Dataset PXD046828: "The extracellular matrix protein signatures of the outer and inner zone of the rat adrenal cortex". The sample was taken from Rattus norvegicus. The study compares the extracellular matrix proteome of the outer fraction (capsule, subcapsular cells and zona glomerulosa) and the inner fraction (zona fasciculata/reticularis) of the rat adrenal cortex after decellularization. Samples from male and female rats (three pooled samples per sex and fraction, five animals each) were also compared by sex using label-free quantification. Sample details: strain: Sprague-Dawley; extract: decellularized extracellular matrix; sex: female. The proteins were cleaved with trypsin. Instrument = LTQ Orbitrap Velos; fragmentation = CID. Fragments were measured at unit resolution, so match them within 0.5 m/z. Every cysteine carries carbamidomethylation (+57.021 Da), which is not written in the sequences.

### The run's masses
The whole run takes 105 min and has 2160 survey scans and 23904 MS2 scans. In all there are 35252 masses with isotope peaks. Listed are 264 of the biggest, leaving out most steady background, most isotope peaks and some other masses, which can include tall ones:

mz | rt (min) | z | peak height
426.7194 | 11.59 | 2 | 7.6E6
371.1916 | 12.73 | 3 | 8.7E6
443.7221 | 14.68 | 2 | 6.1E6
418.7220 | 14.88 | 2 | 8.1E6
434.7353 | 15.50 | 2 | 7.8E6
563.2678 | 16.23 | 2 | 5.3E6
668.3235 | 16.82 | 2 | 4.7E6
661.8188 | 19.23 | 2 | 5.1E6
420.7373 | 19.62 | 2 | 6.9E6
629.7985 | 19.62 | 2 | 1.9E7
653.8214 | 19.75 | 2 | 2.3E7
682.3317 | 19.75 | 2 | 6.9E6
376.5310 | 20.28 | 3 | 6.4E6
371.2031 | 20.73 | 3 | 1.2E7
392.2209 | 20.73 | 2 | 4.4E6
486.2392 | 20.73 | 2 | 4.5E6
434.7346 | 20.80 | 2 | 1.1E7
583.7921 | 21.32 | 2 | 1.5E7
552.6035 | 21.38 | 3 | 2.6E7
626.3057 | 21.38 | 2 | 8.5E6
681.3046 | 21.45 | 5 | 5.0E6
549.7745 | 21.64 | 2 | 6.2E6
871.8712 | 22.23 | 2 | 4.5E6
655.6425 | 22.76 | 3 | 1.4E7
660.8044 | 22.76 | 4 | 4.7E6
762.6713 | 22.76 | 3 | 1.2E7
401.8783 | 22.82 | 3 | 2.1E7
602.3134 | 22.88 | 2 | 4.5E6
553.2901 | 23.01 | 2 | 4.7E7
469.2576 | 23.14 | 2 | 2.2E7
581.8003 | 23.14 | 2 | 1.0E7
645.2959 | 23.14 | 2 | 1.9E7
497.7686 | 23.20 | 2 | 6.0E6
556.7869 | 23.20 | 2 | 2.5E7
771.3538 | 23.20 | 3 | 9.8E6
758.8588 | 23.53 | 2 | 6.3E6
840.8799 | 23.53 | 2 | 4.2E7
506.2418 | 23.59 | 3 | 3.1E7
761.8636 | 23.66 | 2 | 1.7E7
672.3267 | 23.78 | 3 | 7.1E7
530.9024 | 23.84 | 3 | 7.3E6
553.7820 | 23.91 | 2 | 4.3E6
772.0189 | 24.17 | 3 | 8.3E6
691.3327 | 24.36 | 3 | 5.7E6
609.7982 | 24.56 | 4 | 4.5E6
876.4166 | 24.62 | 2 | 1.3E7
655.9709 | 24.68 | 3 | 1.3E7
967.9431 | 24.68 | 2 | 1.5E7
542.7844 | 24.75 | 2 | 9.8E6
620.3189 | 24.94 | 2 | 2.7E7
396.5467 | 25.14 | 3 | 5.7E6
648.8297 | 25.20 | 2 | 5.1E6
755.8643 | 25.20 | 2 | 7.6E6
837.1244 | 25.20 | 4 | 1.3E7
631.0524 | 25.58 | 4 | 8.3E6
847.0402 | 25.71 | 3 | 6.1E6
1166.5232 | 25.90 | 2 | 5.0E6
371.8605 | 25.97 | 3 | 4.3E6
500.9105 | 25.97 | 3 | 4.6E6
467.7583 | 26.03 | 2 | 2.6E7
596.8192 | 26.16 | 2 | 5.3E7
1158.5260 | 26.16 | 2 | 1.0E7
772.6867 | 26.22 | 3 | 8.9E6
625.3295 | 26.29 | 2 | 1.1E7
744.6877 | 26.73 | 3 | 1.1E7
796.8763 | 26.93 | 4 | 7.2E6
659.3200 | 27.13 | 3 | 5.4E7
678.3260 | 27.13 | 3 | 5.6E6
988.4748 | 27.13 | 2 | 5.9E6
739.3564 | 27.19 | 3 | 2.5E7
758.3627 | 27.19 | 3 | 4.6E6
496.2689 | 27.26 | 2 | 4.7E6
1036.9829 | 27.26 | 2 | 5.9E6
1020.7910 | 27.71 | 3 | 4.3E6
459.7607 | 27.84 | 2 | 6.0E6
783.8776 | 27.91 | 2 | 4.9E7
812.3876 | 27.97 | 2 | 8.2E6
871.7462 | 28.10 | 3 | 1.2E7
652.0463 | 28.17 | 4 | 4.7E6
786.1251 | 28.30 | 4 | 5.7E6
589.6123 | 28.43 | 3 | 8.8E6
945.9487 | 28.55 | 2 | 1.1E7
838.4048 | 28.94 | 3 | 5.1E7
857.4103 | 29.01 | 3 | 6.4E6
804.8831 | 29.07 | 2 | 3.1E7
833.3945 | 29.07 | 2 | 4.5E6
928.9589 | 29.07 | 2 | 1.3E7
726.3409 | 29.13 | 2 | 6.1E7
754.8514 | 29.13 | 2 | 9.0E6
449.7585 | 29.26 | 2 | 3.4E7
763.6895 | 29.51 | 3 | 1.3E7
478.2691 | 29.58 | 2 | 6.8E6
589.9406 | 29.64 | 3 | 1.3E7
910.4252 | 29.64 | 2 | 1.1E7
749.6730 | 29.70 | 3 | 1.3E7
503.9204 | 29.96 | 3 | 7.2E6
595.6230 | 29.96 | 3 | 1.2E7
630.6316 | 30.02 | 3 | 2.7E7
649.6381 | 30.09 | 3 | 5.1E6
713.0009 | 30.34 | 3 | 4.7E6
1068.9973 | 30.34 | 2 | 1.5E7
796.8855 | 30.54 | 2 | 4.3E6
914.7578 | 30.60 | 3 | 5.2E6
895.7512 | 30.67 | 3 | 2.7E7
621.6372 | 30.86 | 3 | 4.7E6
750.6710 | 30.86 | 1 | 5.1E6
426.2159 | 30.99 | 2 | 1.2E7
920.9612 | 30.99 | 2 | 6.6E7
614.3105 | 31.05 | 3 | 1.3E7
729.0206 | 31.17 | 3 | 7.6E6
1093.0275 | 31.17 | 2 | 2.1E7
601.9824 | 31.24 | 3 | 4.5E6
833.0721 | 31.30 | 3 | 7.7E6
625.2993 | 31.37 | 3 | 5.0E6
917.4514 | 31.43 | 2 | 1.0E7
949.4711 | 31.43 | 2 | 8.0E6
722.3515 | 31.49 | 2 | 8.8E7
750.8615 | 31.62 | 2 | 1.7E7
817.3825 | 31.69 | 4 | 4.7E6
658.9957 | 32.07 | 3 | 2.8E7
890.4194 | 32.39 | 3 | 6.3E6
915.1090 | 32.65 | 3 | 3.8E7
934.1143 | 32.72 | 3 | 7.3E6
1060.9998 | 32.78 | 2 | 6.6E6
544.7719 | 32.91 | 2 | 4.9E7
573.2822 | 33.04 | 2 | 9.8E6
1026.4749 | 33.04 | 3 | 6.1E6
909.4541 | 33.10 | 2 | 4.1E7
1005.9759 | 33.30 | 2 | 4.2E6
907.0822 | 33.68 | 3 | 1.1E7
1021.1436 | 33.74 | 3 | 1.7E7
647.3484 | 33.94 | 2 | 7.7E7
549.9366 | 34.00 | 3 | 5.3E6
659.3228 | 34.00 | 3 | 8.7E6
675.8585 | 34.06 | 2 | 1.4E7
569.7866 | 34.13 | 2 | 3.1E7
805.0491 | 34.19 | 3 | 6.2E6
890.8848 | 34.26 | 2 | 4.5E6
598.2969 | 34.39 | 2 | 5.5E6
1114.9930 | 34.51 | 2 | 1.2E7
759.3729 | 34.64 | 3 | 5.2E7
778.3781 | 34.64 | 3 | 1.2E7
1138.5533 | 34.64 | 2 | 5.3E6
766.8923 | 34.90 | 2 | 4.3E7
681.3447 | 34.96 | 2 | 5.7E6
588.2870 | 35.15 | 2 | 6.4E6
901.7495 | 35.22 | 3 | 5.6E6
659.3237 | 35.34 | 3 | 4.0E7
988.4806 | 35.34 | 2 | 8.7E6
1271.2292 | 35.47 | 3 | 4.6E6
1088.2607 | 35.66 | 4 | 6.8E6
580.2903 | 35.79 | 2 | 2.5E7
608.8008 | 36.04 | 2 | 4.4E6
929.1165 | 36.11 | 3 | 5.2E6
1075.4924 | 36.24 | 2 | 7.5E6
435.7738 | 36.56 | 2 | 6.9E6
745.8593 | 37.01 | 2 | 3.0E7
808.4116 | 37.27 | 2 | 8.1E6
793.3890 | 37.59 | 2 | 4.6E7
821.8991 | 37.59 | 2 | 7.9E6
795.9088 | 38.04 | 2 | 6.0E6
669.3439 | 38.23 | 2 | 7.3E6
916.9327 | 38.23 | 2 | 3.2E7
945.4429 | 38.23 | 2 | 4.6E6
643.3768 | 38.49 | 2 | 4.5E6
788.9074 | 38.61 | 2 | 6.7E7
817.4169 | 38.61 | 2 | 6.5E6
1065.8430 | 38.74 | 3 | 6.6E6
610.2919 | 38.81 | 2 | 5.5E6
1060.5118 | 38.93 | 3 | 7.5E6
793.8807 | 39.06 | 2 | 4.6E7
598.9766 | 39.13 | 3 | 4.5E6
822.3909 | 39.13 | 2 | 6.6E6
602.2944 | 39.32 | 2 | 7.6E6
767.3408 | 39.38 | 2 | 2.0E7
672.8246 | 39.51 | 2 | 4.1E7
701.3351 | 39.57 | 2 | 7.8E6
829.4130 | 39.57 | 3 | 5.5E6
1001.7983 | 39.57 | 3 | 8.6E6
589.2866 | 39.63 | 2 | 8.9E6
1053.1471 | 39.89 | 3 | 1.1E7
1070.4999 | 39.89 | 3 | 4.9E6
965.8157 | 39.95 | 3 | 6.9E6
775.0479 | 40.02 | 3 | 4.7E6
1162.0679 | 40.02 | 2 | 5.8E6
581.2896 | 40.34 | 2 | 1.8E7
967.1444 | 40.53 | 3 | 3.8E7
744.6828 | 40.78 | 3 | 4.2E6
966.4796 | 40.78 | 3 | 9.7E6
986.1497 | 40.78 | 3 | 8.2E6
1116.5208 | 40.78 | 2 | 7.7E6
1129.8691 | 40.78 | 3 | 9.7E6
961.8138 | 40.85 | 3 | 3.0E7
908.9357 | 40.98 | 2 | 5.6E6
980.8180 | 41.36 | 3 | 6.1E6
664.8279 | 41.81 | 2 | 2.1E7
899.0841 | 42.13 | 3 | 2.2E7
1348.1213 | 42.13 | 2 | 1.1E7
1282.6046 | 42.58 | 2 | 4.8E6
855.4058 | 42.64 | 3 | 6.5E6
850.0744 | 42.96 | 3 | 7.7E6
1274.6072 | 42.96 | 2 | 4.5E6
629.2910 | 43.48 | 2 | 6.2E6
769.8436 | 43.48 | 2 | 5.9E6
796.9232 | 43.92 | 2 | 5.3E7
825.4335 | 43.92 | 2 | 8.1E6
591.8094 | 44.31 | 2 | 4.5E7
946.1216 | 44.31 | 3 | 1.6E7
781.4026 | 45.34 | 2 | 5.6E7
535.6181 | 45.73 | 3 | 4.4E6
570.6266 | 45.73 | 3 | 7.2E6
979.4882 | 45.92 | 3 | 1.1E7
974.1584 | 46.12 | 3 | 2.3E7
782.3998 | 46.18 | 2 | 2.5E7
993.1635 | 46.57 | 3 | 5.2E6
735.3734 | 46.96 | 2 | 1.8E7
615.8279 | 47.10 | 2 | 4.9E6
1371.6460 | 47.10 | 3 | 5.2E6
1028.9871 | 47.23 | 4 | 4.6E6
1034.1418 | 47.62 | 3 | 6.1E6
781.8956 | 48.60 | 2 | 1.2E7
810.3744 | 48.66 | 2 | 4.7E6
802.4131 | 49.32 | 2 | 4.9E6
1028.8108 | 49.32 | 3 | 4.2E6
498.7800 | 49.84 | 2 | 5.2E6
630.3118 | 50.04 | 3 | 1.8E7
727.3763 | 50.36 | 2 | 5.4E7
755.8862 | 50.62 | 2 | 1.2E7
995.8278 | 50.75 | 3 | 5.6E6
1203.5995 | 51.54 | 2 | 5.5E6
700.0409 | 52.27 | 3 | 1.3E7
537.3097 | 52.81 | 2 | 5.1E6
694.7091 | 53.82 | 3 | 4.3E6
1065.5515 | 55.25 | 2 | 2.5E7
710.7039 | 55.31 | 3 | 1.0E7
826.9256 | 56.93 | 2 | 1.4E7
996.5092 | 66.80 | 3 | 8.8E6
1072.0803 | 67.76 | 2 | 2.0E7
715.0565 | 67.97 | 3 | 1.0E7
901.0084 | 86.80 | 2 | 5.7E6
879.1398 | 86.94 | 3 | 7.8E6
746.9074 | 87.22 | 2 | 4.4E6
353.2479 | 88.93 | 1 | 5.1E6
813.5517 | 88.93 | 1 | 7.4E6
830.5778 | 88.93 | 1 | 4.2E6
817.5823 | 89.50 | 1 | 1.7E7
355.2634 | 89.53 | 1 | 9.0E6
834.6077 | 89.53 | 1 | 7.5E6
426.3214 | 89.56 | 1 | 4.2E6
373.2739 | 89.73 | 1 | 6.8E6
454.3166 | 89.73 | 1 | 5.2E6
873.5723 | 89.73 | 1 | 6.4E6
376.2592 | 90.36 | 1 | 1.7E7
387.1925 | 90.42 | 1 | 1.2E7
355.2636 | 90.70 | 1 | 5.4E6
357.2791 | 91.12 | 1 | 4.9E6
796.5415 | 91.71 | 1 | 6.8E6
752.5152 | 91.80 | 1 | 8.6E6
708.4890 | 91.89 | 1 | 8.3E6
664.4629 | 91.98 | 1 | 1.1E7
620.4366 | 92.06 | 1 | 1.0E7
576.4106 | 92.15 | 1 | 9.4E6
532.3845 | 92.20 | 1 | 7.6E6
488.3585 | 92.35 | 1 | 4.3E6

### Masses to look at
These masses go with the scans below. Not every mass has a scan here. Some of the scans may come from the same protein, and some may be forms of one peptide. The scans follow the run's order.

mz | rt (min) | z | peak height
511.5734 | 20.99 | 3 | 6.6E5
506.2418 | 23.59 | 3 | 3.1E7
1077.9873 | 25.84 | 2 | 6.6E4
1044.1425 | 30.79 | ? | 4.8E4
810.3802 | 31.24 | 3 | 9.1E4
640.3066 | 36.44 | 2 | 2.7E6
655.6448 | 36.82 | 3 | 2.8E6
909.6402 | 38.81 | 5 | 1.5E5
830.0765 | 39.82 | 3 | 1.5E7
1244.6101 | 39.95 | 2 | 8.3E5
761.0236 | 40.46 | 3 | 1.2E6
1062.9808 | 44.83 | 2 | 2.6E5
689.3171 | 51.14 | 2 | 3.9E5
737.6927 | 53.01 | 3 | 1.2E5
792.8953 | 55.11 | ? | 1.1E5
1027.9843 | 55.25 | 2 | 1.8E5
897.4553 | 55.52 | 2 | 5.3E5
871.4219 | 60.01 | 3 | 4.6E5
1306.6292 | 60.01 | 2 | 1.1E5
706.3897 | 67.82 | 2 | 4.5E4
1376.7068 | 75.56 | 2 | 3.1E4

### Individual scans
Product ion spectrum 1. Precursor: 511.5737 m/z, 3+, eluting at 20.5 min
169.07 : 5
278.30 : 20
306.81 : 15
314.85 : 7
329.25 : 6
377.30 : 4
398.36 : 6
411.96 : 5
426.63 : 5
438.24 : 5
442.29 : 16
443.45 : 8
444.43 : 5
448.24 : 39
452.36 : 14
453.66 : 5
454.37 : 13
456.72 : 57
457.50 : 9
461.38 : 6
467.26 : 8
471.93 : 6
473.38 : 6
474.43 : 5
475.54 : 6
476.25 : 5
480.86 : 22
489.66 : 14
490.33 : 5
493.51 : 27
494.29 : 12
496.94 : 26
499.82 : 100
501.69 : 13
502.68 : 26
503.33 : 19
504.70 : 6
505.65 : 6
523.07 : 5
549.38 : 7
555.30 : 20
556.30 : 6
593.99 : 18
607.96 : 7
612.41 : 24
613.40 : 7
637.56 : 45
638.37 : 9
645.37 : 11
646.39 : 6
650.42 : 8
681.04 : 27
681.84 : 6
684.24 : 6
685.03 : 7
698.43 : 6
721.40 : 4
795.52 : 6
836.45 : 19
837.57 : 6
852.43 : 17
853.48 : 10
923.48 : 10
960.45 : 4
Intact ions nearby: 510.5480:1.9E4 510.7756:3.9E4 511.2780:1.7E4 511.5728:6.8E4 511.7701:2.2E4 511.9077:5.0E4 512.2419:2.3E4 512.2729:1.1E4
Ranked matches:
1) DGSSGHP(+15.99)GPIGP(+15.99)P(+15.99)GPR	moderate, 65%
Protein: Collagen alpha-1(III) chain (Col3a1, P13941), if the peptide is right
Ion assignments: 278.30 -> y5++; 306.81 -> y6++; 329.25 -> y3; 411.96 -> y8++; 442.29 -> y4; 452.36 -> b10-H2O++; 454.37 -> y14+++; 461.38 -> b10++; 480.86 -> b11-H2O++; 489.66 -> b11++; 496.94 -> y10++; 555.30 -> y5; 556.30 -> y5 iso1; 593.99 -> y12++ or b13-H2O++; 612.41 -> y6; 613.40 -> y6 iso1; 637.56 -> y13++; 681.04 -> y14++; 960.45 -> b11-H2O

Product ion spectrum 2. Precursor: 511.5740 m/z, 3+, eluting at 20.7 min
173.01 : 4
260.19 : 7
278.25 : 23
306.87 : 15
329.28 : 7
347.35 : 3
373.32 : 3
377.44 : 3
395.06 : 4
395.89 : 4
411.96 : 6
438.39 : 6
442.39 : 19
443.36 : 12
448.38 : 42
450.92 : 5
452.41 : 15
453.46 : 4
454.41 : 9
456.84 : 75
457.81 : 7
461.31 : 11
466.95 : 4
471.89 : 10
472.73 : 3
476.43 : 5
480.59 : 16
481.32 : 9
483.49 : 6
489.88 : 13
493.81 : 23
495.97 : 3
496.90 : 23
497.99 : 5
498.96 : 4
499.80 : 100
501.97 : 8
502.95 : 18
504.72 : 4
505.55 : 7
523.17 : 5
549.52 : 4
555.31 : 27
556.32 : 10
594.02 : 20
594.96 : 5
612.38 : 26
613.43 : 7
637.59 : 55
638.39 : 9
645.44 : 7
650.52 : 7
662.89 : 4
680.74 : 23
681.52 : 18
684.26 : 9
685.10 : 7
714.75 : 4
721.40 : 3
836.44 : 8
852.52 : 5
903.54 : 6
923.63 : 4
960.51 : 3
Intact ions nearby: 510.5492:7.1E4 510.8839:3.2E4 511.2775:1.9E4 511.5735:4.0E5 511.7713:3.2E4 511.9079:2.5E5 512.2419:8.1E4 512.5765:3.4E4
Ranked matches:
1) DGSSGHP(+15.99)GPIGP(+15.99)P(+15.99)GPR	moderate, 65%
2) DGSSGHP(+15.99)GPIGPP(+15.99)GP(+15.99)R	very low, 5%
Too few site-determining ions to place the modification firmly.
Protein: Collagen alpha-1(III) chain (Col3a1, P13941), if the peptide is right
Ion assignments (top candidate): 173.01 -> b2; 260.19 -> b3; 278.25 -> y5++; 306.87 -> y6++; 329.28 -> y3; 411.96 -> y8++; 442.39 -> y4; 448.38 -> y14-H2O+++; 452.41 -> b10-H2O++; 454.41 -> y14+++; 461.31 -> b10++; 489.88 -> b11++; 496.90 -> y10++; 523.17 -> b6-H2O; 555.31 -> y5; 556.32 -> y5 iso1; 594.02 -> y12++ or b13-H2O++; 612.38 -> y6; 613.43 -> y6 iso1; 637.59 -> y13++; 680.74 -> y14++; 960.51 -> b11-H2O

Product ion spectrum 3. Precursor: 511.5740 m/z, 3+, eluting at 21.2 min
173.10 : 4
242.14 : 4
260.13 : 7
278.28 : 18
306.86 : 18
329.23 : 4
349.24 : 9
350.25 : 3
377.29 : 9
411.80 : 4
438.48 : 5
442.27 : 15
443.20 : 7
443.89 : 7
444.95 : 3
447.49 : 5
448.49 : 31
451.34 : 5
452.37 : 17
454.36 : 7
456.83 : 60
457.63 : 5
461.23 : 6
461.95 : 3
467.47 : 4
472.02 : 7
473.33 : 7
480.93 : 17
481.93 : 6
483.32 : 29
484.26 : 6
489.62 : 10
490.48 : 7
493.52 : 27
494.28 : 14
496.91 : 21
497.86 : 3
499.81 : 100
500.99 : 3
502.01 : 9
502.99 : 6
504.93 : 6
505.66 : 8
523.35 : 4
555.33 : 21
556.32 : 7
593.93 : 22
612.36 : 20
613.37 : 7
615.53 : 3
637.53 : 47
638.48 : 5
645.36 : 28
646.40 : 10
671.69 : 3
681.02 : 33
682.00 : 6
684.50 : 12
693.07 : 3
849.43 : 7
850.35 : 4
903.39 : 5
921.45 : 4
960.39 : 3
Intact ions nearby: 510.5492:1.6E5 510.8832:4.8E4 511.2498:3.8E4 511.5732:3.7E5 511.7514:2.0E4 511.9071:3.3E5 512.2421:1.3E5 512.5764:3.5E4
Ranked matches:
1) DGSSGHP(+15.99)GPIGP(+15.99)P(+15.99)GPR	moderate, 70%
Protein: Collagen alpha-1(III) chain (Col3a1, P13941), if the peptide is right
Ion assignments: 173.10 -> b2; 242.14 -> b3-H2O; 260.13 -> b3; 278.28 -> y5++; 306.86 -> y6++; 377.29 -> y11+++; 411.80 -> y8++; 442.27 -> y4; 448.49 -> y14-H2O+++; 452.37 -> b10-H2O++; 461.23 -> b10++; 480.93 -> b11-H2O++; 489.62 -> b11++; 496.91 -> y10++; 505.66 -> precursor-H2O+++; 555.33 -> y5; 556.32 -> y5 iso1; 593.93 -> y12++ or b13-H2O++; 612.36 -> y6; 613.37 -> y6 iso1; 637.53 -> y13++; 681.02 -> y14++; 921.45 -> b10

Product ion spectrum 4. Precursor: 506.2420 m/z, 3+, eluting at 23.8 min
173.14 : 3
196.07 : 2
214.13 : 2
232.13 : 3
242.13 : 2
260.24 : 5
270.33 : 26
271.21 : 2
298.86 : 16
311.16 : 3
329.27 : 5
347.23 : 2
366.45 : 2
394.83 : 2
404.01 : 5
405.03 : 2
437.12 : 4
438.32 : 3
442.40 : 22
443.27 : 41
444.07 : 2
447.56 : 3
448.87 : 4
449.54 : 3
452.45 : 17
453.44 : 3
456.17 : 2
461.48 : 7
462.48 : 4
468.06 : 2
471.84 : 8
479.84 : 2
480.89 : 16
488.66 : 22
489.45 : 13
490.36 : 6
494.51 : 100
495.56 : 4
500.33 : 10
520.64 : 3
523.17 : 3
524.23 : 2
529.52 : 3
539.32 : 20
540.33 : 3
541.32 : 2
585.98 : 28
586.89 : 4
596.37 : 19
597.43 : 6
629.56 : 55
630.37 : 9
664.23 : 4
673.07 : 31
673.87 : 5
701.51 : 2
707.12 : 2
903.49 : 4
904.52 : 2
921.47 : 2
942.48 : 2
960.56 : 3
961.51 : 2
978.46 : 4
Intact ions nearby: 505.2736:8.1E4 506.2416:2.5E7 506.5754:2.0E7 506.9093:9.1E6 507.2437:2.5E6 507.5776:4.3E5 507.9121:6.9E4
Ranked matches:
1) DGSSGHP(+15.99)GPIGPP(+15.99)GPR	moderate, 70%
Protein: Collagen alpha-1(III) chain (Col3a1, P13941), if the peptide is right
Ion assignments: 173.14 -> b2; 232.13 -> a3; 242.13 -> b3-H2O; 260.24 -> b3; 270.33 -> y5++; 298.86 -> y6++; 329.27 -> y3; 442.40 -> y4; 452.45 -> b10-H2O++; 461.48 -> b10++; 480.89 -> b11-H2O++; 488.66 -> y10++; 500.33 -> precursor-H2O+++; 523.17 -> b6-H2O; 524.23 -> b6-H2O iso1; 539.32 -> y5; 540.33 -> y5 iso1; 585.98 -> y12++ or b13-H2O++; 596.37 -> y6; 597.43 -> y6 iso1; 629.56 -> y13++; 673.07 -> y14++; 701.51 -> y15++; 903.49 -> b10-H2O; 904.52 -> b10-H2O iso1; 921.47 -> b10; 960.56 -> b11-H2O; 961.51 -> b11-H2O iso1; 978.46 -> b11

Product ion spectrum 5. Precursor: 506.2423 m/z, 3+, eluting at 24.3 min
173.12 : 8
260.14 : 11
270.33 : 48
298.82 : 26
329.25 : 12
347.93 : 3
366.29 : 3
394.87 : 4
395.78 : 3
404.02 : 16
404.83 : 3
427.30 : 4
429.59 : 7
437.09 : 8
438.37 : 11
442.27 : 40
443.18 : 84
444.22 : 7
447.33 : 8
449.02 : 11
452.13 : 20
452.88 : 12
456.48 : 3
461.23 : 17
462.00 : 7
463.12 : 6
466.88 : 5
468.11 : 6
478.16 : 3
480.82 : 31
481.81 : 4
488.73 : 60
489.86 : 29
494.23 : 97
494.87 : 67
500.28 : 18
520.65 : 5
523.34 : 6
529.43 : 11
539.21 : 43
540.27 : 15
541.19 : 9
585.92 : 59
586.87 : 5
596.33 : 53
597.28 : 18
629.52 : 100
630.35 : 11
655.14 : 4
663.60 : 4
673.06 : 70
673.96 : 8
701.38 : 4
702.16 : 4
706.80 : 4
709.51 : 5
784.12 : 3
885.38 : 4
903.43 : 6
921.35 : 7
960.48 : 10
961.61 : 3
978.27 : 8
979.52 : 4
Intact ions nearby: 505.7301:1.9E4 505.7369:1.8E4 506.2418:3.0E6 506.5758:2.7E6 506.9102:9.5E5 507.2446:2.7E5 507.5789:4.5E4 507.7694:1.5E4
Ranked matches:
1) DGSSGHP(+15.99)GPIGPP(+15.99)GPR	moderate, 65%
2) DGSSGHPGP(+15.99)IGPP(+15.99)GPR	very low, 5%
Too few site-determining ions to place the modification firmly.
Protein: Collagen alpha-1(III) chain (Col3a1, P13941), if the peptide is right
Ion assignments (top candidate): 173.12 -> b2; 260.14 -> b3; 270.33 -> y5++; 298.82 -> y6++; 329.25 -> y3; 404.02 -> y8++ or b5; 442.27 -> y4; 449.02 -> y14+++; 452.13 -> b10-H2O++; 461.23 -> b10++; 480.82 -> b11-H2O++; 488.73 -> y10++; 500.28 -> precursor-H2O+++; 529.43 -> b12-H2O++; 539.21 -> y5; 540.27 -> y5 iso1; 585.92 -> y12++; 596.33 -> y6; 597.28 -> y6 iso1; 629.52 -> y13++; 673.06 -> y14++; 701.38 -> y15++; 709.51 -> y7; 903.43 -> b10-H2O; 921.35 -> b10; 960.48 -> b11-H2O; 961.61 -> b11-H2O iso1

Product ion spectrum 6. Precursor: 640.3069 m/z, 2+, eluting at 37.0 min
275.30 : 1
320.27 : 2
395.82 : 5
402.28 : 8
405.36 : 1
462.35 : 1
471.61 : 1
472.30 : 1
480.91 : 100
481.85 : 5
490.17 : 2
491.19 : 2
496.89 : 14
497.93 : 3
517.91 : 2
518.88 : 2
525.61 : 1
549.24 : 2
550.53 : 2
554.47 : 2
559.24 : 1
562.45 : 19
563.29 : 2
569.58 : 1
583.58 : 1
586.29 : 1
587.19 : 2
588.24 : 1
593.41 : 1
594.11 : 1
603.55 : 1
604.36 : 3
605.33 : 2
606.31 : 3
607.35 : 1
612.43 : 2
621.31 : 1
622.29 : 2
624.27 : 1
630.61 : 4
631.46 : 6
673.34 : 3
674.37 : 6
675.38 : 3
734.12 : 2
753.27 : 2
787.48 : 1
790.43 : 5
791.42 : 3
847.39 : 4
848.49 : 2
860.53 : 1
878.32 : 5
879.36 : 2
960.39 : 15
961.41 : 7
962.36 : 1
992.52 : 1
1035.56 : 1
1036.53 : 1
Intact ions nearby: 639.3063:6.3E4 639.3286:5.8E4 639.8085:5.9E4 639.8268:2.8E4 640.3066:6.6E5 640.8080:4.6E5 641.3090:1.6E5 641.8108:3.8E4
Ranked matches:
1) VGYP(+15.99)GPSGFP(+15.99)GGR	moderate, 75%
Protein: Collagen type IV alpha 2 chain (Col4a2, F1M6Q3), if the peptide is right
Ion assignments: 320.27 -> b3; 395.82 -> y8++; 402.28 -> y4; 480.91 -> y10++; 490.17 -> b5; 562.45 -> y11++; 606.31 -> y6; 607.35 -> y6 iso1; 631.46 -> precursor-H2O++; 674.37 -> b7; 790.43 -> y8; 847.39 -> y9; 848.49 -> y9 iso1; 878.32 -> b9; 879.36 -> b9 iso1; 960.39 -> y10; 961.41 -> y10 iso1

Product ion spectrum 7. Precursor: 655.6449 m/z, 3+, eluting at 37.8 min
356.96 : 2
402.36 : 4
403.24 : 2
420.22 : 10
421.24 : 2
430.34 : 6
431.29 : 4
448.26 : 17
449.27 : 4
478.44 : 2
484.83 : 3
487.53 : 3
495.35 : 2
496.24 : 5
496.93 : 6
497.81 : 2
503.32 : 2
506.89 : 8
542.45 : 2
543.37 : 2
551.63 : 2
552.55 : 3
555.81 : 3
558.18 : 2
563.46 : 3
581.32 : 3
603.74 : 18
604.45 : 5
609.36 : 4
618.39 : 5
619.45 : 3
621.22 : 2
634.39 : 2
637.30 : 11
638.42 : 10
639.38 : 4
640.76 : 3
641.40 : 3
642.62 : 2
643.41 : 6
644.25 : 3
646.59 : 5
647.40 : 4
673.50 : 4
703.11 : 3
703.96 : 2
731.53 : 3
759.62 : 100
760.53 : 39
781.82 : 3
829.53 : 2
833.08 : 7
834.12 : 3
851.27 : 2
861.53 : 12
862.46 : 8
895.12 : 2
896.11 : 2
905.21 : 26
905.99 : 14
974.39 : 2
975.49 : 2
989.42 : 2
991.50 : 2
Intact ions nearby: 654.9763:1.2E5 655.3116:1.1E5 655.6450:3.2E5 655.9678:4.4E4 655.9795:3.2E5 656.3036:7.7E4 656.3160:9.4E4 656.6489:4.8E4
Ranked matches:
1) GVSGFP(+15.99)GADGIP(+15.99)GHP(+15.99)GQGGPR	low, 55%
2) GVSGFP(+15.99)GADGIP(+15.99)GHPGQGGP(+15.99)R	very low, 15%
3) GVSGFP(+15.99)GADGIPGHP(+15.99)GQGGP(+15.99)R	very low, 5%
Too few site-determining ions to place the modification firmly.
Protein: Collagen type IV alpha 2 chain (Col4a2, F1M6Q3), if the peptide is right
Ion assignments (top candidate): 420.22 -> a5; 448.26 -> b5; 449.27 -> b5 iso1; 543.37 -> b6-H2O; 581.32 -> y12++; 603.74 -> y19+++; 618.39 -> b7; 641.40 -> b14++; 759.62 -> y16++; 833.08 -> y17++; 861.53 -> b10 or y18++; 905.21 -> y19++; 991.50 -> y10

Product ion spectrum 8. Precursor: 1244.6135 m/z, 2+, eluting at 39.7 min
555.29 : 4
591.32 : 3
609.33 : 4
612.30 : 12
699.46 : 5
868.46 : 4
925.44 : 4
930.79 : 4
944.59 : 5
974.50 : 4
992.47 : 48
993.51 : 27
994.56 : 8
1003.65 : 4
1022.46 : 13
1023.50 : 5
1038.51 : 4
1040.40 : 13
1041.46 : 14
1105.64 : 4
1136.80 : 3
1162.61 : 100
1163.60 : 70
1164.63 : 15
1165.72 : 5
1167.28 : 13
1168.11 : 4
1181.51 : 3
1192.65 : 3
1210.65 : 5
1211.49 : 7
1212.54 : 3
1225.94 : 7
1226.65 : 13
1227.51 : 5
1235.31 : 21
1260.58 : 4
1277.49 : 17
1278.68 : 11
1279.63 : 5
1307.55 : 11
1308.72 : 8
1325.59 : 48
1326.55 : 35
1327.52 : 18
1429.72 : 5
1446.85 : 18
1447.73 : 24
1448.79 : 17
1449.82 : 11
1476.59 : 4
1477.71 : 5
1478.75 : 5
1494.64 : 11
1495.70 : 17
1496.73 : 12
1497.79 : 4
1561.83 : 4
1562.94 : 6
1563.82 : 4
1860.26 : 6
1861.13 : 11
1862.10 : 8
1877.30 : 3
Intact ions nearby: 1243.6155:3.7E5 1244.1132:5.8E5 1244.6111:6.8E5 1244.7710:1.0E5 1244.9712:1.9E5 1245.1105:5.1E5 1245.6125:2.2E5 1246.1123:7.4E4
Ranked matches: unidentified

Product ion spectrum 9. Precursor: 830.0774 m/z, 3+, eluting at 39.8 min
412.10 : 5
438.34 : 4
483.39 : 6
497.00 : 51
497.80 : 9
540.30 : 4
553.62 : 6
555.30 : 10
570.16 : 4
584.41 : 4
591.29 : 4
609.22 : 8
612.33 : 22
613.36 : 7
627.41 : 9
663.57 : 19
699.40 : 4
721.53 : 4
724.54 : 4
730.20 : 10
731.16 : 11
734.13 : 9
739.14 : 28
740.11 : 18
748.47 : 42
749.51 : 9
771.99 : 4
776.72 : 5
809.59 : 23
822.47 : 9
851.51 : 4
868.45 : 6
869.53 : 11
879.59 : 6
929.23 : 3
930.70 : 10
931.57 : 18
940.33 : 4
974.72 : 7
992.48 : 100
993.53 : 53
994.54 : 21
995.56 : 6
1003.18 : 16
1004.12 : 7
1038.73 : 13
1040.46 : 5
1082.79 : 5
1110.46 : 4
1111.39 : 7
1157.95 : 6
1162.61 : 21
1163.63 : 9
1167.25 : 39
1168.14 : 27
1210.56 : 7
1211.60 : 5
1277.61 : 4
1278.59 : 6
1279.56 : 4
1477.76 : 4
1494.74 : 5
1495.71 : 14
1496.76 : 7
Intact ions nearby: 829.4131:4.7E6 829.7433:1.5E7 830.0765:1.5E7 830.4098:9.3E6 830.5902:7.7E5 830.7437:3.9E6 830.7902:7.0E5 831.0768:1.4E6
Ranked matches:
1) GESSHNLFVSGPP(+15.99)GLP(+15.99)GHP(+15.99)GLAGQK	very low, 35%
2) GESSHNLFVSGP(+15.99)PGLP(+15.99)GHP(+15.99)GLAGQK	very low, 5%
Too few site-determining ions to place the modification firmly.
Protein: Collagen alpha-1(XV) chain (Col15a1, A6IJD5), if the peptide is right
Ion assignments (top candidate): 555.30 -> y6-H2O; 612.33 -> b6; 613.36 -> b6 iso1; 663.57 -> b13++; 748.47 -> b15++; 993.53 -> y10; 994.54 -> y10 iso1; 1040.46 -> b10-H2O; 1162.61 -> b24-H2O++; 1477.76 -> b15-H2O; 1495.71 -> b15; 1496.76 -> b15 iso1

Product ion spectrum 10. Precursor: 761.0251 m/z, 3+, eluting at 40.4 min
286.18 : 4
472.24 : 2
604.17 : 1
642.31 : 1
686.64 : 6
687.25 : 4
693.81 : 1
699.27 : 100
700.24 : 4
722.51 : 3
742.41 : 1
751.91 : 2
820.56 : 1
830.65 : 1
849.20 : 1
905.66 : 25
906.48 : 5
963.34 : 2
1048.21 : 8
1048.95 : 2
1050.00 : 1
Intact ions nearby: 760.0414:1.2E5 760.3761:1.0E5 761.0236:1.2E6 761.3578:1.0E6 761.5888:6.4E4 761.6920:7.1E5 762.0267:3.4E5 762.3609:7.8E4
Ranked matches:
1) GEP(+15.99)GDP(+15.99)GPVGPP(+15.99)GLSIGDEDSKR	very low, 35%
Protein: Collagen type IV alpha 2 chain (Col4a2, F1M6Q3), if the peptide is right
Ion assignments: 286.18 -> y2-NH3; 472.24 -> b5; 699.27 -> y21+++; 722.51 -> y14++; 905.66 -> y18++; 1048.21 -> y21++

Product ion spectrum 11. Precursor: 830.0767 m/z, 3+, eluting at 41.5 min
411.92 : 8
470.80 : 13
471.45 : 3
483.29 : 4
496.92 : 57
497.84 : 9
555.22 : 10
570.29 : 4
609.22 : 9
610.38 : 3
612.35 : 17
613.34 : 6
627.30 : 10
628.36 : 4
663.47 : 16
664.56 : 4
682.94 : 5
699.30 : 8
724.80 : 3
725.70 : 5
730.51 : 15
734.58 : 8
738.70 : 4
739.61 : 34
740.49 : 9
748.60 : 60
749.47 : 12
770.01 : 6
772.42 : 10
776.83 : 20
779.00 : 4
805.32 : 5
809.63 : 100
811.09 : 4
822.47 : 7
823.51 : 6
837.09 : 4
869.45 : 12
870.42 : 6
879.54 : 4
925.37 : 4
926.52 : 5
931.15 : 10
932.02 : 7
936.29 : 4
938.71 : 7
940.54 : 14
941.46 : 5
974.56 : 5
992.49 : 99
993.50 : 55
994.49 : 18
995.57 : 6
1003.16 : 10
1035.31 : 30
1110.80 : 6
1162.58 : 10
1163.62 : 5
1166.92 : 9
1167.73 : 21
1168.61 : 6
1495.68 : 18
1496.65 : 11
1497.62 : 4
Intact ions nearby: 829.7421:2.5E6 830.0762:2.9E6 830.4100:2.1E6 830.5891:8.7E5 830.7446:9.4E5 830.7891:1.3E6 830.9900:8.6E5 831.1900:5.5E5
Ranked matches: not identified

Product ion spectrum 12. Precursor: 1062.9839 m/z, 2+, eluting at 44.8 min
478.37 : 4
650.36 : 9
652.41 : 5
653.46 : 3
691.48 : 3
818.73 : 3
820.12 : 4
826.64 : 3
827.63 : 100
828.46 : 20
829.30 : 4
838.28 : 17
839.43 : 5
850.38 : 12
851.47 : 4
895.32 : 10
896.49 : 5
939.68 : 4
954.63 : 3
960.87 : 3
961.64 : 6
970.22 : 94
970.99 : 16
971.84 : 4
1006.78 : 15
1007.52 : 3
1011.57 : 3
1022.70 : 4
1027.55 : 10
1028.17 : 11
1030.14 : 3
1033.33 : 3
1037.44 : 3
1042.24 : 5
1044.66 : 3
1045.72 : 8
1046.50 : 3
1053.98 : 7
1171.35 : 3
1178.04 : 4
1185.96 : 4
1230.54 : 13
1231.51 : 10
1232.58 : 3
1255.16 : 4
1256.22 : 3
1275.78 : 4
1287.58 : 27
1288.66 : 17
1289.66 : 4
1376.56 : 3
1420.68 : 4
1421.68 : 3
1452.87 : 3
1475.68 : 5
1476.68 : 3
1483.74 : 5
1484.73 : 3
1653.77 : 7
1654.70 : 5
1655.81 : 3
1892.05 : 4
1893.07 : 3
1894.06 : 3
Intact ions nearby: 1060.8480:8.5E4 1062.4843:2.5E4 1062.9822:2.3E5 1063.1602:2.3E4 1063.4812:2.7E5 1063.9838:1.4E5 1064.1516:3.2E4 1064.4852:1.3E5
Ranked matches:
1) GEP(+15.99)GDP(+15.99)GPVGPP(+15.99)GLSIGDEDSK	very low, 35%
Protein: Collagen type IV alpha 2 chain (Col4a2, F1M6Q3), if the peptide is right
Ion assignments: 650.36 -> y6; 827.63 -> y17++; 838.28 -> b9; 839.43 -> b9 iso1; 850.38 -> y8; 851.47 -> y8 iso1; 895.32 -> b10; 896.49 -> b10 iso1; 970.22 -> y20++; 1053.98 -> precursor-H2O++; 1230.54 -> y12; 1231.51 -> y12 iso1; 1287.58 -> y13; 1288.66 -> y13 iso1; 1475.68 -> b16; 1476.68 -> b16 iso1; 1483.74 -> y15; 1484.73 -> y15 iso1; 1653.77 -> y17; 1654.70 -> y17 iso1

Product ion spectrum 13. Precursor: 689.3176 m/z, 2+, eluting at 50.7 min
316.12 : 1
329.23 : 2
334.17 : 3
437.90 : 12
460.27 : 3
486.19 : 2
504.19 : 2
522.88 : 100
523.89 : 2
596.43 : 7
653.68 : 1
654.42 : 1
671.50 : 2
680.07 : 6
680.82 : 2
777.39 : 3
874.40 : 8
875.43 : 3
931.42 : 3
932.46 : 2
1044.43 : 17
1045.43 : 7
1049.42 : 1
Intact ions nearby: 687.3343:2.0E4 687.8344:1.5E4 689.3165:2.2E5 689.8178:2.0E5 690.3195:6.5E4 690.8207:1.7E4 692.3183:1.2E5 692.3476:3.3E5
Ranked matches:
1) EGFP(+15.99)GPP(+15.99)GFMGPR	high, 85%
Protein: Collagen type IV alpha 2 chain (Col4a2, F1M6Q3)
Ion assignments: 316.12 -> b3-H2O; 329.23 -> y3; 334.17 -> b3; 437.90 -> y8++; 460.27 -> y4; 486.19 -> b5-H2O; 504.19 -> b5; 522.88 -> y10++; 596.43 -> y11++; 777.39 -> y7; 874.40 -> y8; 875.43 -> y8 iso1; 931.42 -> y9; 932.46 -> y9 iso1; 1044.43 -> y10; 1045.43 -> y10 iso1; 1049.42 -> b10

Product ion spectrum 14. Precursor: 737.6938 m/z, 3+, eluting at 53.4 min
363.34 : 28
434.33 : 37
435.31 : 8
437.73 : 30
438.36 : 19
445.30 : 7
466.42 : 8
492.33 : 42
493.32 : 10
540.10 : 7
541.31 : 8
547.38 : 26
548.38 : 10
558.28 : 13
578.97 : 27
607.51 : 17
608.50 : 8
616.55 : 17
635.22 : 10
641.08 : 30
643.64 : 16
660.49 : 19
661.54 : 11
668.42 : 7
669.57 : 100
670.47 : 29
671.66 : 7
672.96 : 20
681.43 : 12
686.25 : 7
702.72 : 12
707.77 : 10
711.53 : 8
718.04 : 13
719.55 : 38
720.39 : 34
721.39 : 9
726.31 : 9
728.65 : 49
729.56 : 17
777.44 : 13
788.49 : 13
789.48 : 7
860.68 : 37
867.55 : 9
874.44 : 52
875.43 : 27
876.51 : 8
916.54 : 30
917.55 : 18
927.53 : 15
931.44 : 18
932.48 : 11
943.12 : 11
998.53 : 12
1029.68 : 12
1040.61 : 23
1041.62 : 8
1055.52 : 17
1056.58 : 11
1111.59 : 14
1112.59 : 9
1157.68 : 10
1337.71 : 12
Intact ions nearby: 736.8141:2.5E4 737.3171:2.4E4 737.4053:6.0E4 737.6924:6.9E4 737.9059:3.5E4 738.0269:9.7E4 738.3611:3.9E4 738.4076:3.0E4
Ranked matches:
1) RGLP(+15.99)GALGEMGPQGPP(+15.99)GDP(+15.99)GFR	moderate, 65%
Protein: Collagen type IV alpha 2 chain (Col4a2, F1M6Q3), if the peptide is right
Ion assignments: 434.33 -> b9++; 437.73 -> y8++; 466.42 -> y9++; 492.33 -> y4; 493.32 -> y4 iso1; 578.97 -> y11++; 607.51 -> y12++; 641.08 -> b13++; 660.49 -> b14-H2O++; 669.57 -> b14++; 672.96 -> y13++; 681.43 -> b7; 718.04 -> b15++; 777.44 -> y7; 860.68 -> b18++; 867.55 -> b9; 874.44 -> y8; 875.43 -> y8 iso1; 931.44 -> y9; 932.48 -> y9 iso1; 943.12 -> y19++; 998.53 -> b10; 1055.52 -> b11; 1056.58 -> b11 iso1; 1337.71 -> b14

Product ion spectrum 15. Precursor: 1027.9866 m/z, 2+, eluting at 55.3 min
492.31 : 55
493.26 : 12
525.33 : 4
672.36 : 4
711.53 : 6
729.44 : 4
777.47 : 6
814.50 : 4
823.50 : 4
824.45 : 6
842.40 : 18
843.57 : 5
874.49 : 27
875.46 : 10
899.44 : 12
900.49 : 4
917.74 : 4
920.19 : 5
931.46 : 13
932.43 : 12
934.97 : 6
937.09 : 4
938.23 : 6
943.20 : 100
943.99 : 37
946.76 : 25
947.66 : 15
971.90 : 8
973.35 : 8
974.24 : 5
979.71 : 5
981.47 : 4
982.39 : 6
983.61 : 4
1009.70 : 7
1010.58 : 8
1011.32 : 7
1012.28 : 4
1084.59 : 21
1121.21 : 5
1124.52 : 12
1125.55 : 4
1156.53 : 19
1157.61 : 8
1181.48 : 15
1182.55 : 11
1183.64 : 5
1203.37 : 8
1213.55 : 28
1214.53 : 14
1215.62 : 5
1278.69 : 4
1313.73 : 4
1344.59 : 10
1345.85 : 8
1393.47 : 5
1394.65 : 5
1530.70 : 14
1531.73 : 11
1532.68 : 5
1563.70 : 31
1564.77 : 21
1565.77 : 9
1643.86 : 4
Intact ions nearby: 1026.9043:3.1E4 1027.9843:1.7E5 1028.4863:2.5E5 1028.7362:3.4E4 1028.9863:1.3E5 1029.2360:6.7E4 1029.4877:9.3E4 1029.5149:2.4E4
Ranked matches:
1) GLP(+15.99)GALGEMGPQGPP(+15.99)GDP(+15.99)GFR	moderate, 70%
Protein: Collagen type IV alpha 2 chain (Col4a2, F1M6Q3), if the peptide is right
Ion assignments: 492.31 -> y4; 493.26 -> y4 iso1; 525.33 -> b6; 777.47 -> y7; 814.50 -> a9; 824.45 -> b9-H2O; 842.40 -> b9; 843.57 -> b9 iso1; 874.49 -> y8; 875.46 -> y8 iso1; 899.44 -> b10; 900.49 -> b10 iso1; 931.46 -> y9; 943.20 -> y19++; 1124.52 -> b12; 1125.55 -> b12 iso1; 1156.53 -> y11; 1157.61 -> y11 iso1; 1181.48 -> b13; 1182.55 -> b13 iso1; 1213.55 -> y12; 1214.53 -> y12 iso1; 1278.69 -> b14; 1344.59 -> y13; 1530.70 -> y15; 1531.73 -> y15 iso1; 1563.70 -> b17; 1564.77 -> b17 iso1; 1643.86 -> y16

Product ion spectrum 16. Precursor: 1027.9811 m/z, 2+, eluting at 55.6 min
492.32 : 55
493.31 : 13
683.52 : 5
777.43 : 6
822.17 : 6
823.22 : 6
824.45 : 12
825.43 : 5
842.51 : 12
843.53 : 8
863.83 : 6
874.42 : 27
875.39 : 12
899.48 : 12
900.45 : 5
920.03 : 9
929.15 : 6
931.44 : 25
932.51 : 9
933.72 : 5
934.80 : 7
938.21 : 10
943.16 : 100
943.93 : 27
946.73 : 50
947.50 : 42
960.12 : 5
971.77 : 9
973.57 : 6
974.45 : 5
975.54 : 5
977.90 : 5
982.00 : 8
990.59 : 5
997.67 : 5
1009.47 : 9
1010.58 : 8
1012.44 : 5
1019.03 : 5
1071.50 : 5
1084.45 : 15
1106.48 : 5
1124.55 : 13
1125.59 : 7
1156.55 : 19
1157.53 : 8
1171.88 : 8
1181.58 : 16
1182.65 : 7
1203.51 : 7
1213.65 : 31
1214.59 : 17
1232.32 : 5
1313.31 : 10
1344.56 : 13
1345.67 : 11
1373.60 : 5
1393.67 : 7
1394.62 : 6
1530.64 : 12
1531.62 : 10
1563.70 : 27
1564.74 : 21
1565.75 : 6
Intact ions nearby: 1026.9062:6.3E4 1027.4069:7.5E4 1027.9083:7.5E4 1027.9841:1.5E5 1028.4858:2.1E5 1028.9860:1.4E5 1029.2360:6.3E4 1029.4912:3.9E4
Ranked matches:
1) GLP(+15.99)GALGEMGPQGPP(+15.99)GDP(+15.99)GFR	moderate, 70%
Protein: Collagen type IV alpha 2 chain (Col4a2, F1M6Q3), if the peptide is right
Ion assignments: 492.32 -> y4; 493.31 -> y4 iso1; 683.52 -> a8; 777.43 -> y7; 824.45 -> b9-H2O; 842.51 -> b9; 843.53 -> b9 iso1; 874.42 -> y8; 875.39 -> y8 iso1; 899.48 -> b10; 900.45 -> b10 iso1; 931.44 -> y9; 932.51 -> y9 iso1; 943.16 -> y19++; 1019.03 -> precursor-H2O++; 1106.48 -> b12-H2O; 1124.55 -> b12; 1125.59 -> b12 iso1; 1156.55 -> y11; 1157.53 -> y11 iso1; 1181.58 -> b13; 1182.65 -> b13 iso1; 1213.65 -> y12; 1214.59 -> y12 iso1; 1344.56 -> y13; 1345.67 -> y13 iso1; 1373.60 -> b15-H2O; 1530.64 -> y15; 1531.62 -> y15 iso1; 1563.70 -> b17; 1564.74 -> b17 iso1

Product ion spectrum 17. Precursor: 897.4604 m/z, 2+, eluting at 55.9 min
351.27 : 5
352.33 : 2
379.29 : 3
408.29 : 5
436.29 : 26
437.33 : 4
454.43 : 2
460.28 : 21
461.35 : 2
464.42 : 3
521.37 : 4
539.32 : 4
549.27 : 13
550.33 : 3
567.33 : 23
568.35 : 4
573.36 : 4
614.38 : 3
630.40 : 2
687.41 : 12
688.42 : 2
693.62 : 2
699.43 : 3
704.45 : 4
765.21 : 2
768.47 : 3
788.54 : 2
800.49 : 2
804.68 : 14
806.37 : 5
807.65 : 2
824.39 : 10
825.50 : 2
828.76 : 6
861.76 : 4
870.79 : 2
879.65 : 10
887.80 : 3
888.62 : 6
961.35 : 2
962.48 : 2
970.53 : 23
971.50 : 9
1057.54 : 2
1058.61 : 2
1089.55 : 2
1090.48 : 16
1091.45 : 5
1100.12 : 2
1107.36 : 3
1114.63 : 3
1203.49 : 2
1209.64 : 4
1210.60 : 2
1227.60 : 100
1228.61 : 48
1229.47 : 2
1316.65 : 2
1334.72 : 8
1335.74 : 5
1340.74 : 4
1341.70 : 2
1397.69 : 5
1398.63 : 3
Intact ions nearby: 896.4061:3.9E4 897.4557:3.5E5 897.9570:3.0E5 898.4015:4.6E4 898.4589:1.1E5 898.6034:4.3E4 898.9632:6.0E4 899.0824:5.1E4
Ranked matches:
1) EGPLGLP(+15.99)GSP(+15.99)GLGGLP(+15.99)GDR	moderate, 75%
Protein: Collagen type IV alpha 2 chain (Col4a2, F1M6Q3), if the peptide is right
Ion assignments: 379.29 -> b4-H2O; 436.29 -> b5-H2O; 437.33 -> b5-H2O iso1; 460.28 -> y4; 461.35 -> y4 iso1; 539.32 -> a6; 549.27 -> b6-H2O; 567.33 -> b6; 568.35 -> b6 iso1; 573.36 -> y5; 614.38 -> y13++; 630.40 -> y6; 687.41 -> y7; 688.42 -> y7 iso1; 699.43 -> y15++; 800.49 -> y8; 804.68 -> y17++; 806.37 -> b9-H2O; 824.39 -> b9; 825.50 -> b9 iso1; 888.62 -> precursor-H2O++; 970.53 -> y10; 971.50 -> y10 iso1; 1089.55 -> b12-H2O; 1114.63 -> y12; 1209.64 -> y13-H2O; 1227.60 -> y13; 1228.61 -> y13 iso1; 1316.65 -> b15-H2O; 1334.72 -> b15; 1335.74 -> b15 iso1; 1340.74 -> y14; 1341.70 -> y14 iso1; 1397.69 -> y15; 1398.63 -> y15 iso1

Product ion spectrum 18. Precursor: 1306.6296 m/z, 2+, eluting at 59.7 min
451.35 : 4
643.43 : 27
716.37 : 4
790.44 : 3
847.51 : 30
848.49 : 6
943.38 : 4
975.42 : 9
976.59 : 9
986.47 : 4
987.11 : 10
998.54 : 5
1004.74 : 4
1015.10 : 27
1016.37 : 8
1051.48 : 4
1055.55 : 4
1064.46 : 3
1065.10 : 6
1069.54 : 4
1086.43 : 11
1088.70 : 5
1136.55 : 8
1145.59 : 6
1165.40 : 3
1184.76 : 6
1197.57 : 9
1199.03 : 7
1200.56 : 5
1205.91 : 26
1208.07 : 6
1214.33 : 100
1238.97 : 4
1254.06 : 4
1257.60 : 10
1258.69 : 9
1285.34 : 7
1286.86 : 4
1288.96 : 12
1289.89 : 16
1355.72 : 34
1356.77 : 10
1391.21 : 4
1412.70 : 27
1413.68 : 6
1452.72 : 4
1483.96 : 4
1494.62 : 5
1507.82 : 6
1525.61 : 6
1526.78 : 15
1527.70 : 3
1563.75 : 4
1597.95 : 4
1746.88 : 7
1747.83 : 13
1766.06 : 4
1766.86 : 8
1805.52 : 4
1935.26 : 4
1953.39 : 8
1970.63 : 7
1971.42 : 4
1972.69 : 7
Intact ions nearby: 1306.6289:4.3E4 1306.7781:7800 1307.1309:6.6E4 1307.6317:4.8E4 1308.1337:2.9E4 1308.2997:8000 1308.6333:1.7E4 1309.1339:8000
Ranked matches:
1) GQP(+15.99)GEVGPQGYNGPP(+15.99)GLQGFP(+15.99)GLQGR	moderate, 65%
Protein: Collagen type IV alpha 2 chain (Col4a2, F1M6Q3), if the peptide is right
Ion assignments: 643.43 -> y6; 790.44 -> y7; 847.51 -> y8; 975.42 -> y9; 986.47 -> y19++; 1015.10 -> y20++; 1064.46 -> y21++; 1069.54 -> b11-NH3; 1086.43 -> b11; 1088.70 -> y10; 1145.59 -> y11; 1200.56 -> b12; 1214.33 -> y24++; 1257.60 -> b13; 1258.69 -> y12; 1355.72 -> y13; 1356.77 -> y13 iso1; 1412.70 -> y14; 1413.68 -> y14 iso1; 1526.78 -> y15; 1527.70 -> y15 iso1; 1746.88 -> y17; 1747.83 -> b18-H2O

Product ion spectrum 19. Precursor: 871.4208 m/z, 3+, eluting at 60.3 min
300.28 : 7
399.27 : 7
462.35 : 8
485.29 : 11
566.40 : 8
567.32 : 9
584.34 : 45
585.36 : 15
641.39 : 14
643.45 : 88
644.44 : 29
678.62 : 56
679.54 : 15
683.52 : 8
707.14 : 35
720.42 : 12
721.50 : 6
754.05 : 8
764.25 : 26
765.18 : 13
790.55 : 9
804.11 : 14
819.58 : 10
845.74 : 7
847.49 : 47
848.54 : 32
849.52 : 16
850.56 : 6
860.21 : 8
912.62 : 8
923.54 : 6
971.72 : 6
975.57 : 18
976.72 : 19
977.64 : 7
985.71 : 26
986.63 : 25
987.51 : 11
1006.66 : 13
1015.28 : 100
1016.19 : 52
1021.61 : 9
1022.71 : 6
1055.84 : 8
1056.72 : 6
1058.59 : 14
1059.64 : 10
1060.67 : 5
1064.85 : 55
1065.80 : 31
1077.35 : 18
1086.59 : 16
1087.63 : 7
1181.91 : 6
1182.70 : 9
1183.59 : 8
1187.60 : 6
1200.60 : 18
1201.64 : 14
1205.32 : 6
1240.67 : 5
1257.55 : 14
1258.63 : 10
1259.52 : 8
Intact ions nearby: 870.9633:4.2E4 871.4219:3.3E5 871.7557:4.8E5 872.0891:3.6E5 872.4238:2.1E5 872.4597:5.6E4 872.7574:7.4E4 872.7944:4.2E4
Ranked matches:
1) GQP(+15.99)GEVGPQGYNGPP(+15.99)GLQGFP(+15.99)GLQGR	very low, 35%
Protein: Collagen type IV alpha 2 chain (Col4a2, F1M6Q3), if the peptide is right
Ion assignments: 485.29 -> b5; 566.40 -> b6-H2O; 567.32 -> b6-NH3; 584.34 -> b6; 585.36 -> b6 iso1; 641.39 -> b7; 643.45 -> y6; 644.44 -> y6 iso1; 678.62 -> y13++; 707.14 -> y14++; 720.42 -> b8-H2O; 721.50 -> b8-H2O iso1; 754.05 -> b16-H2O++; 764.25 -> y15++; 790.55 -> y7; 819.58 -> b17++; 845.74 -> y16++; 847.49 -> y8; 848.54 -> y8 iso1; 923.54 -> b10; 975.57 -> y9; 976.72 -> b20-H2O++; 985.71 -> b20++; 1015.28 -> y20++; 1058.59 -> a11; 1064.85 -> y21++; 1086.59 -> b11; 1087.63 -> b11 iso1; 1200.60 -> b12; 1201.64 -> b12 iso1; 1205.32 -> y24-H2O++; 1257.55 -> b13

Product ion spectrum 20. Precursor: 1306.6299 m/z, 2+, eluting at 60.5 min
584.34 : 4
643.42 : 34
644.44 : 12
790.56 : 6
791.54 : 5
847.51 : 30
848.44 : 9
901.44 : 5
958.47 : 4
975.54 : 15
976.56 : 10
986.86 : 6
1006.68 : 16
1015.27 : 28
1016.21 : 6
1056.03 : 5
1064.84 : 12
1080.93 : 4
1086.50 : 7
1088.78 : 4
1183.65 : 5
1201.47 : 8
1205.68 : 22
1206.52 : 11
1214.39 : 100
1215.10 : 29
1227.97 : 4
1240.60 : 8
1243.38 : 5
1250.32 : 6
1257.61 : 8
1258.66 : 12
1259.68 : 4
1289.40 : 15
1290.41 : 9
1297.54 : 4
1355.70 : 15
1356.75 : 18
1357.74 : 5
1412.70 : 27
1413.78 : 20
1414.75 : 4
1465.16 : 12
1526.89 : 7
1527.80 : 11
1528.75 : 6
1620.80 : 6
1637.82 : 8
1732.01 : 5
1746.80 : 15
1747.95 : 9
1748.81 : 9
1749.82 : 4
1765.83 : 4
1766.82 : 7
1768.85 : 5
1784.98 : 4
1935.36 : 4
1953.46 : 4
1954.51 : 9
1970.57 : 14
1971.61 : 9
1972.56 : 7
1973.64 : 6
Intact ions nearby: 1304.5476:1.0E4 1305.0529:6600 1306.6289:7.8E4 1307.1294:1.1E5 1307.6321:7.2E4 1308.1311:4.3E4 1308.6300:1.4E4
Ranked matches:
1) GQP(+15.99)GEVGPQGYNGPP(+15.99)GLQGFP(+15.99)GLQGR	moderate, 65%
Protein: Collagen type IV alpha 2 chain (Col4a2, F1M6Q3), if the peptide is right
Ion assignments: 584.34 -> b6; 643.42 -> y6; 644.44 -> y6 iso1; 790.56 -> y7; 847.51 -> y8; 958.47 -> y9-NH3; 975.54 -> y9; 976.56 -> y9 iso1; 1015.27 -> y20++; 1064.84 -> y21++; 1086.50 -> b11; 1088.78 -> y10; 1183.65 -> b12-NH3; 1214.39 -> y24++; 1257.61 -> b13; 1258.66 -> y12; 1259.68 -> y12 iso1; 1297.54 -> precursor-H2O++; 1355.70 -> y13; 1412.70 -> y14; 1413.78 -> y14 iso1; 1526.89 -> y15; 1620.80 -> b17-NH3; 1637.82 -> b17; 1746.80 -> y17; 1747.95 -> y17 iso1; 1765.83 -> b18

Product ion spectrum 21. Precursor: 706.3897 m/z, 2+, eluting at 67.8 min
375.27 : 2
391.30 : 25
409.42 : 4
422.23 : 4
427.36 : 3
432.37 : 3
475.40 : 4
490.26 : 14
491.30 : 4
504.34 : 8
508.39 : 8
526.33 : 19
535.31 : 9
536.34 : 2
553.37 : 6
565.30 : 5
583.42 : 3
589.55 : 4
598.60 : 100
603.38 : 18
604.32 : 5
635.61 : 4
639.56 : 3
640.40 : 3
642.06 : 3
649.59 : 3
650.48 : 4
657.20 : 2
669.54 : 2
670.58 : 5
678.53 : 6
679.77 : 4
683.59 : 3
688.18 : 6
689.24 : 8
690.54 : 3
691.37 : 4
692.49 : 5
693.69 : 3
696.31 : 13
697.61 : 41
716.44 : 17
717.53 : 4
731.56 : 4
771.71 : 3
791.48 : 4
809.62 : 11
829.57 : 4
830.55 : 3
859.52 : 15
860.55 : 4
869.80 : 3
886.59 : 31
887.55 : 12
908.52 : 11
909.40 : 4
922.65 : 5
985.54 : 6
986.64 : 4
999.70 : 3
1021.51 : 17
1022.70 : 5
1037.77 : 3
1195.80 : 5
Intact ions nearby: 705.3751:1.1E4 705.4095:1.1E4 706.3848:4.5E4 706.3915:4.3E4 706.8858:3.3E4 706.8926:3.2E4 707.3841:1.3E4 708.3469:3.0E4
Ranked matches:
1) SEPLVGIILDNGGK	high, 90%
Protein: Collagen alpha-1(XIV) chain (Col14a1, A6HRH1)
Ion assignments: 375.27 -> y4; 427.36 -> b4; 490.26 -> y5; 491.30 -> y5 iso1; 508.39 -> b5-H2O; 526.33 -> b5; 565.30 -> b6-H2O; 583.42 -> b6; 598.60 -> y12++; 603.38 -> y6; 604.32 -> y6 iso1; 696.31 -> b7; 697.61 -> precursor-H2O++; 716.44 -> y7; 717.53 -> y7 iso1; 791.48 -> b8-H2O; 809.62 -> b8; 829.57 -> y8; 886.59 -> y9; 887.55 -> y9 iso1; 922.65 -> b9; 985.54 -> y10; 986.64 -> y10 iso1; 1037.77 -> b10; 1195.80 -> y12

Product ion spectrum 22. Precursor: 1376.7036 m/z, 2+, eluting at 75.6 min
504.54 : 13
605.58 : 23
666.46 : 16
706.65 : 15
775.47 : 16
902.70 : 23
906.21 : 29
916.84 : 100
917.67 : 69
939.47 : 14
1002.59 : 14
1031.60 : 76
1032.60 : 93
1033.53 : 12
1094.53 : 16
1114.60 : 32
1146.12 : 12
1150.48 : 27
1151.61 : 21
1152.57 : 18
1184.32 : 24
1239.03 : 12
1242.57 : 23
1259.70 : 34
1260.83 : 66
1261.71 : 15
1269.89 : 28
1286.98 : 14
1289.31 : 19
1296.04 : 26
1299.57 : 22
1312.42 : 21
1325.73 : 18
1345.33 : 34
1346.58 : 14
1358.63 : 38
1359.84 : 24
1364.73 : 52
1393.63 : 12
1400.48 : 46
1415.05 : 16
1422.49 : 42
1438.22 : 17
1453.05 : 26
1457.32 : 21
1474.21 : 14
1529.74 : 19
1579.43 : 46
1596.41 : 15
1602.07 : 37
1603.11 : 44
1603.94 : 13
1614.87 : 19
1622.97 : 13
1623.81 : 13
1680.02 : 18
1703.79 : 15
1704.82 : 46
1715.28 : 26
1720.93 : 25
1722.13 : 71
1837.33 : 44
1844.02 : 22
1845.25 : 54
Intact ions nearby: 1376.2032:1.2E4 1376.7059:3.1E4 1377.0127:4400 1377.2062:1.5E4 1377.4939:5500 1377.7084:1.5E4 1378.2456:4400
Ranked matches:
1) IVYTSADGTEINEVEVDPITTFPLK selected as M+1	high, 90%
Protein: Collagen alpha-1(XIV) chain (Col14a1, A6HRH1)
Ion assignments: 504.54 -> y4; 605.58 -> y5; 706.65 -> y6; 916.84 -> y8; 917.67 -> y8 iso1; 1031.60 -> y9; 1094.53 -> y20++; 1150.48 -> b11; 1151.61 -> b11 iso1; 1259.70 -> y11; 1358.63 -> y12; 1393.63 -> b13; 1602.07 -> y14; 1603.11 -> y14 iso1; 1703.79 -> b16-NH3; 1720.93 -> b16; 1844.02 -> y16

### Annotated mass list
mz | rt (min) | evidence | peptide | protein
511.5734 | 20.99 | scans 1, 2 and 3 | DGSSGHP(+15.99)GPIGP(+15.99)P(+15.99)GPR (uncertain) | Col3a1, if the peptide is right
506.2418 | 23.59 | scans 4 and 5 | DGSSGHP(+15.99)GPIGPP(+15.99)GPR (uncertain) | Col3a1, if the peptide is right
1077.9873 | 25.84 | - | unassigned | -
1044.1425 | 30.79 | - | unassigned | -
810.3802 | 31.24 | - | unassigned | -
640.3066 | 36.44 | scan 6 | VGYP(+15.99)GPSGFP(+15.99)GGR (uncertain) | Col4a2, if the peptide is right
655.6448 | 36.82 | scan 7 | GVSGFP(+15.99)GADGIP(+15.99)GHP(+15.99)GQGGPR (uncertain) | Col4a2, if the peptide is right
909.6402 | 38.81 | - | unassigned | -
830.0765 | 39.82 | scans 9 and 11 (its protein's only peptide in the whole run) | GESSHNLFVSGPP(+15.99)GLP(+15.99)GHP(+15.99)GLAGQK (only a guess) | Col15a1, if the peptide is right (rests on one peptide)
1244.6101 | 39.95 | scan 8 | unassigned | -
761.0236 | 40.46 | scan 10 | GEP(+15.99)GDP(+15.99)GPVGPP(+15.99)GLSIGDEDSKR (only a guess) | Col4a2, if the peptide is right
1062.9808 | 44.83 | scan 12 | GEP(+15.99)GDP(+15.99)GPVGPP(+15.99)GLSIGDEDSK (only a guess) | Col4a2, if the peptide is right
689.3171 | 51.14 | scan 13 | EGFP(+15.99)GPP(+15.99)GFMGPR | Col4a2
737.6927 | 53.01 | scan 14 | RGLP(+15.99)GALGEMGPQGPP(+15.99)GDP(+15.99)GFR (uncertain) | Col4a2, if the peptide is right
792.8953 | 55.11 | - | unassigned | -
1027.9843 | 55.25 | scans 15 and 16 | GLP(+15.99)GALGEMGPQGPP(+15.99)GDP(+15.99)GFR (uncertain) | Col4a2, if the peptide is right
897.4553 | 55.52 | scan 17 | EGPLGLP(+15.99)GSP(+15.99)GLGGLP(+15.99)GDR (uncertain) | Col4a2, if the peptide is right
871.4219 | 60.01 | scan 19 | GQP(+15.99)GEVGPQGYNGPP(+15.99)GLQGFP(+15.99)GLQGR (only a guess) | Col4a2, if the peptide is right
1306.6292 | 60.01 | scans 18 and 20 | GQP(+15.99)GEVGPQGYNGPP(+15.99)GLQGFP(+15.99)GLQGR (uncertain) | Col4a2, if the peptide is right
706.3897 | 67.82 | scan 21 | SEPLVGIILDNGGK | Col14a1
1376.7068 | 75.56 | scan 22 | IVYTSADGTEINEVEVDPITTFPLK selected as M+1 | Col14a1

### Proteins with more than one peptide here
- Scans 21 and 22: 2 peptides of Collagen alpha-1(XIV) chain (Col14a1, A6HRH1). These scans cover residues 568-592 and 1311-1324 of its 1794 residues.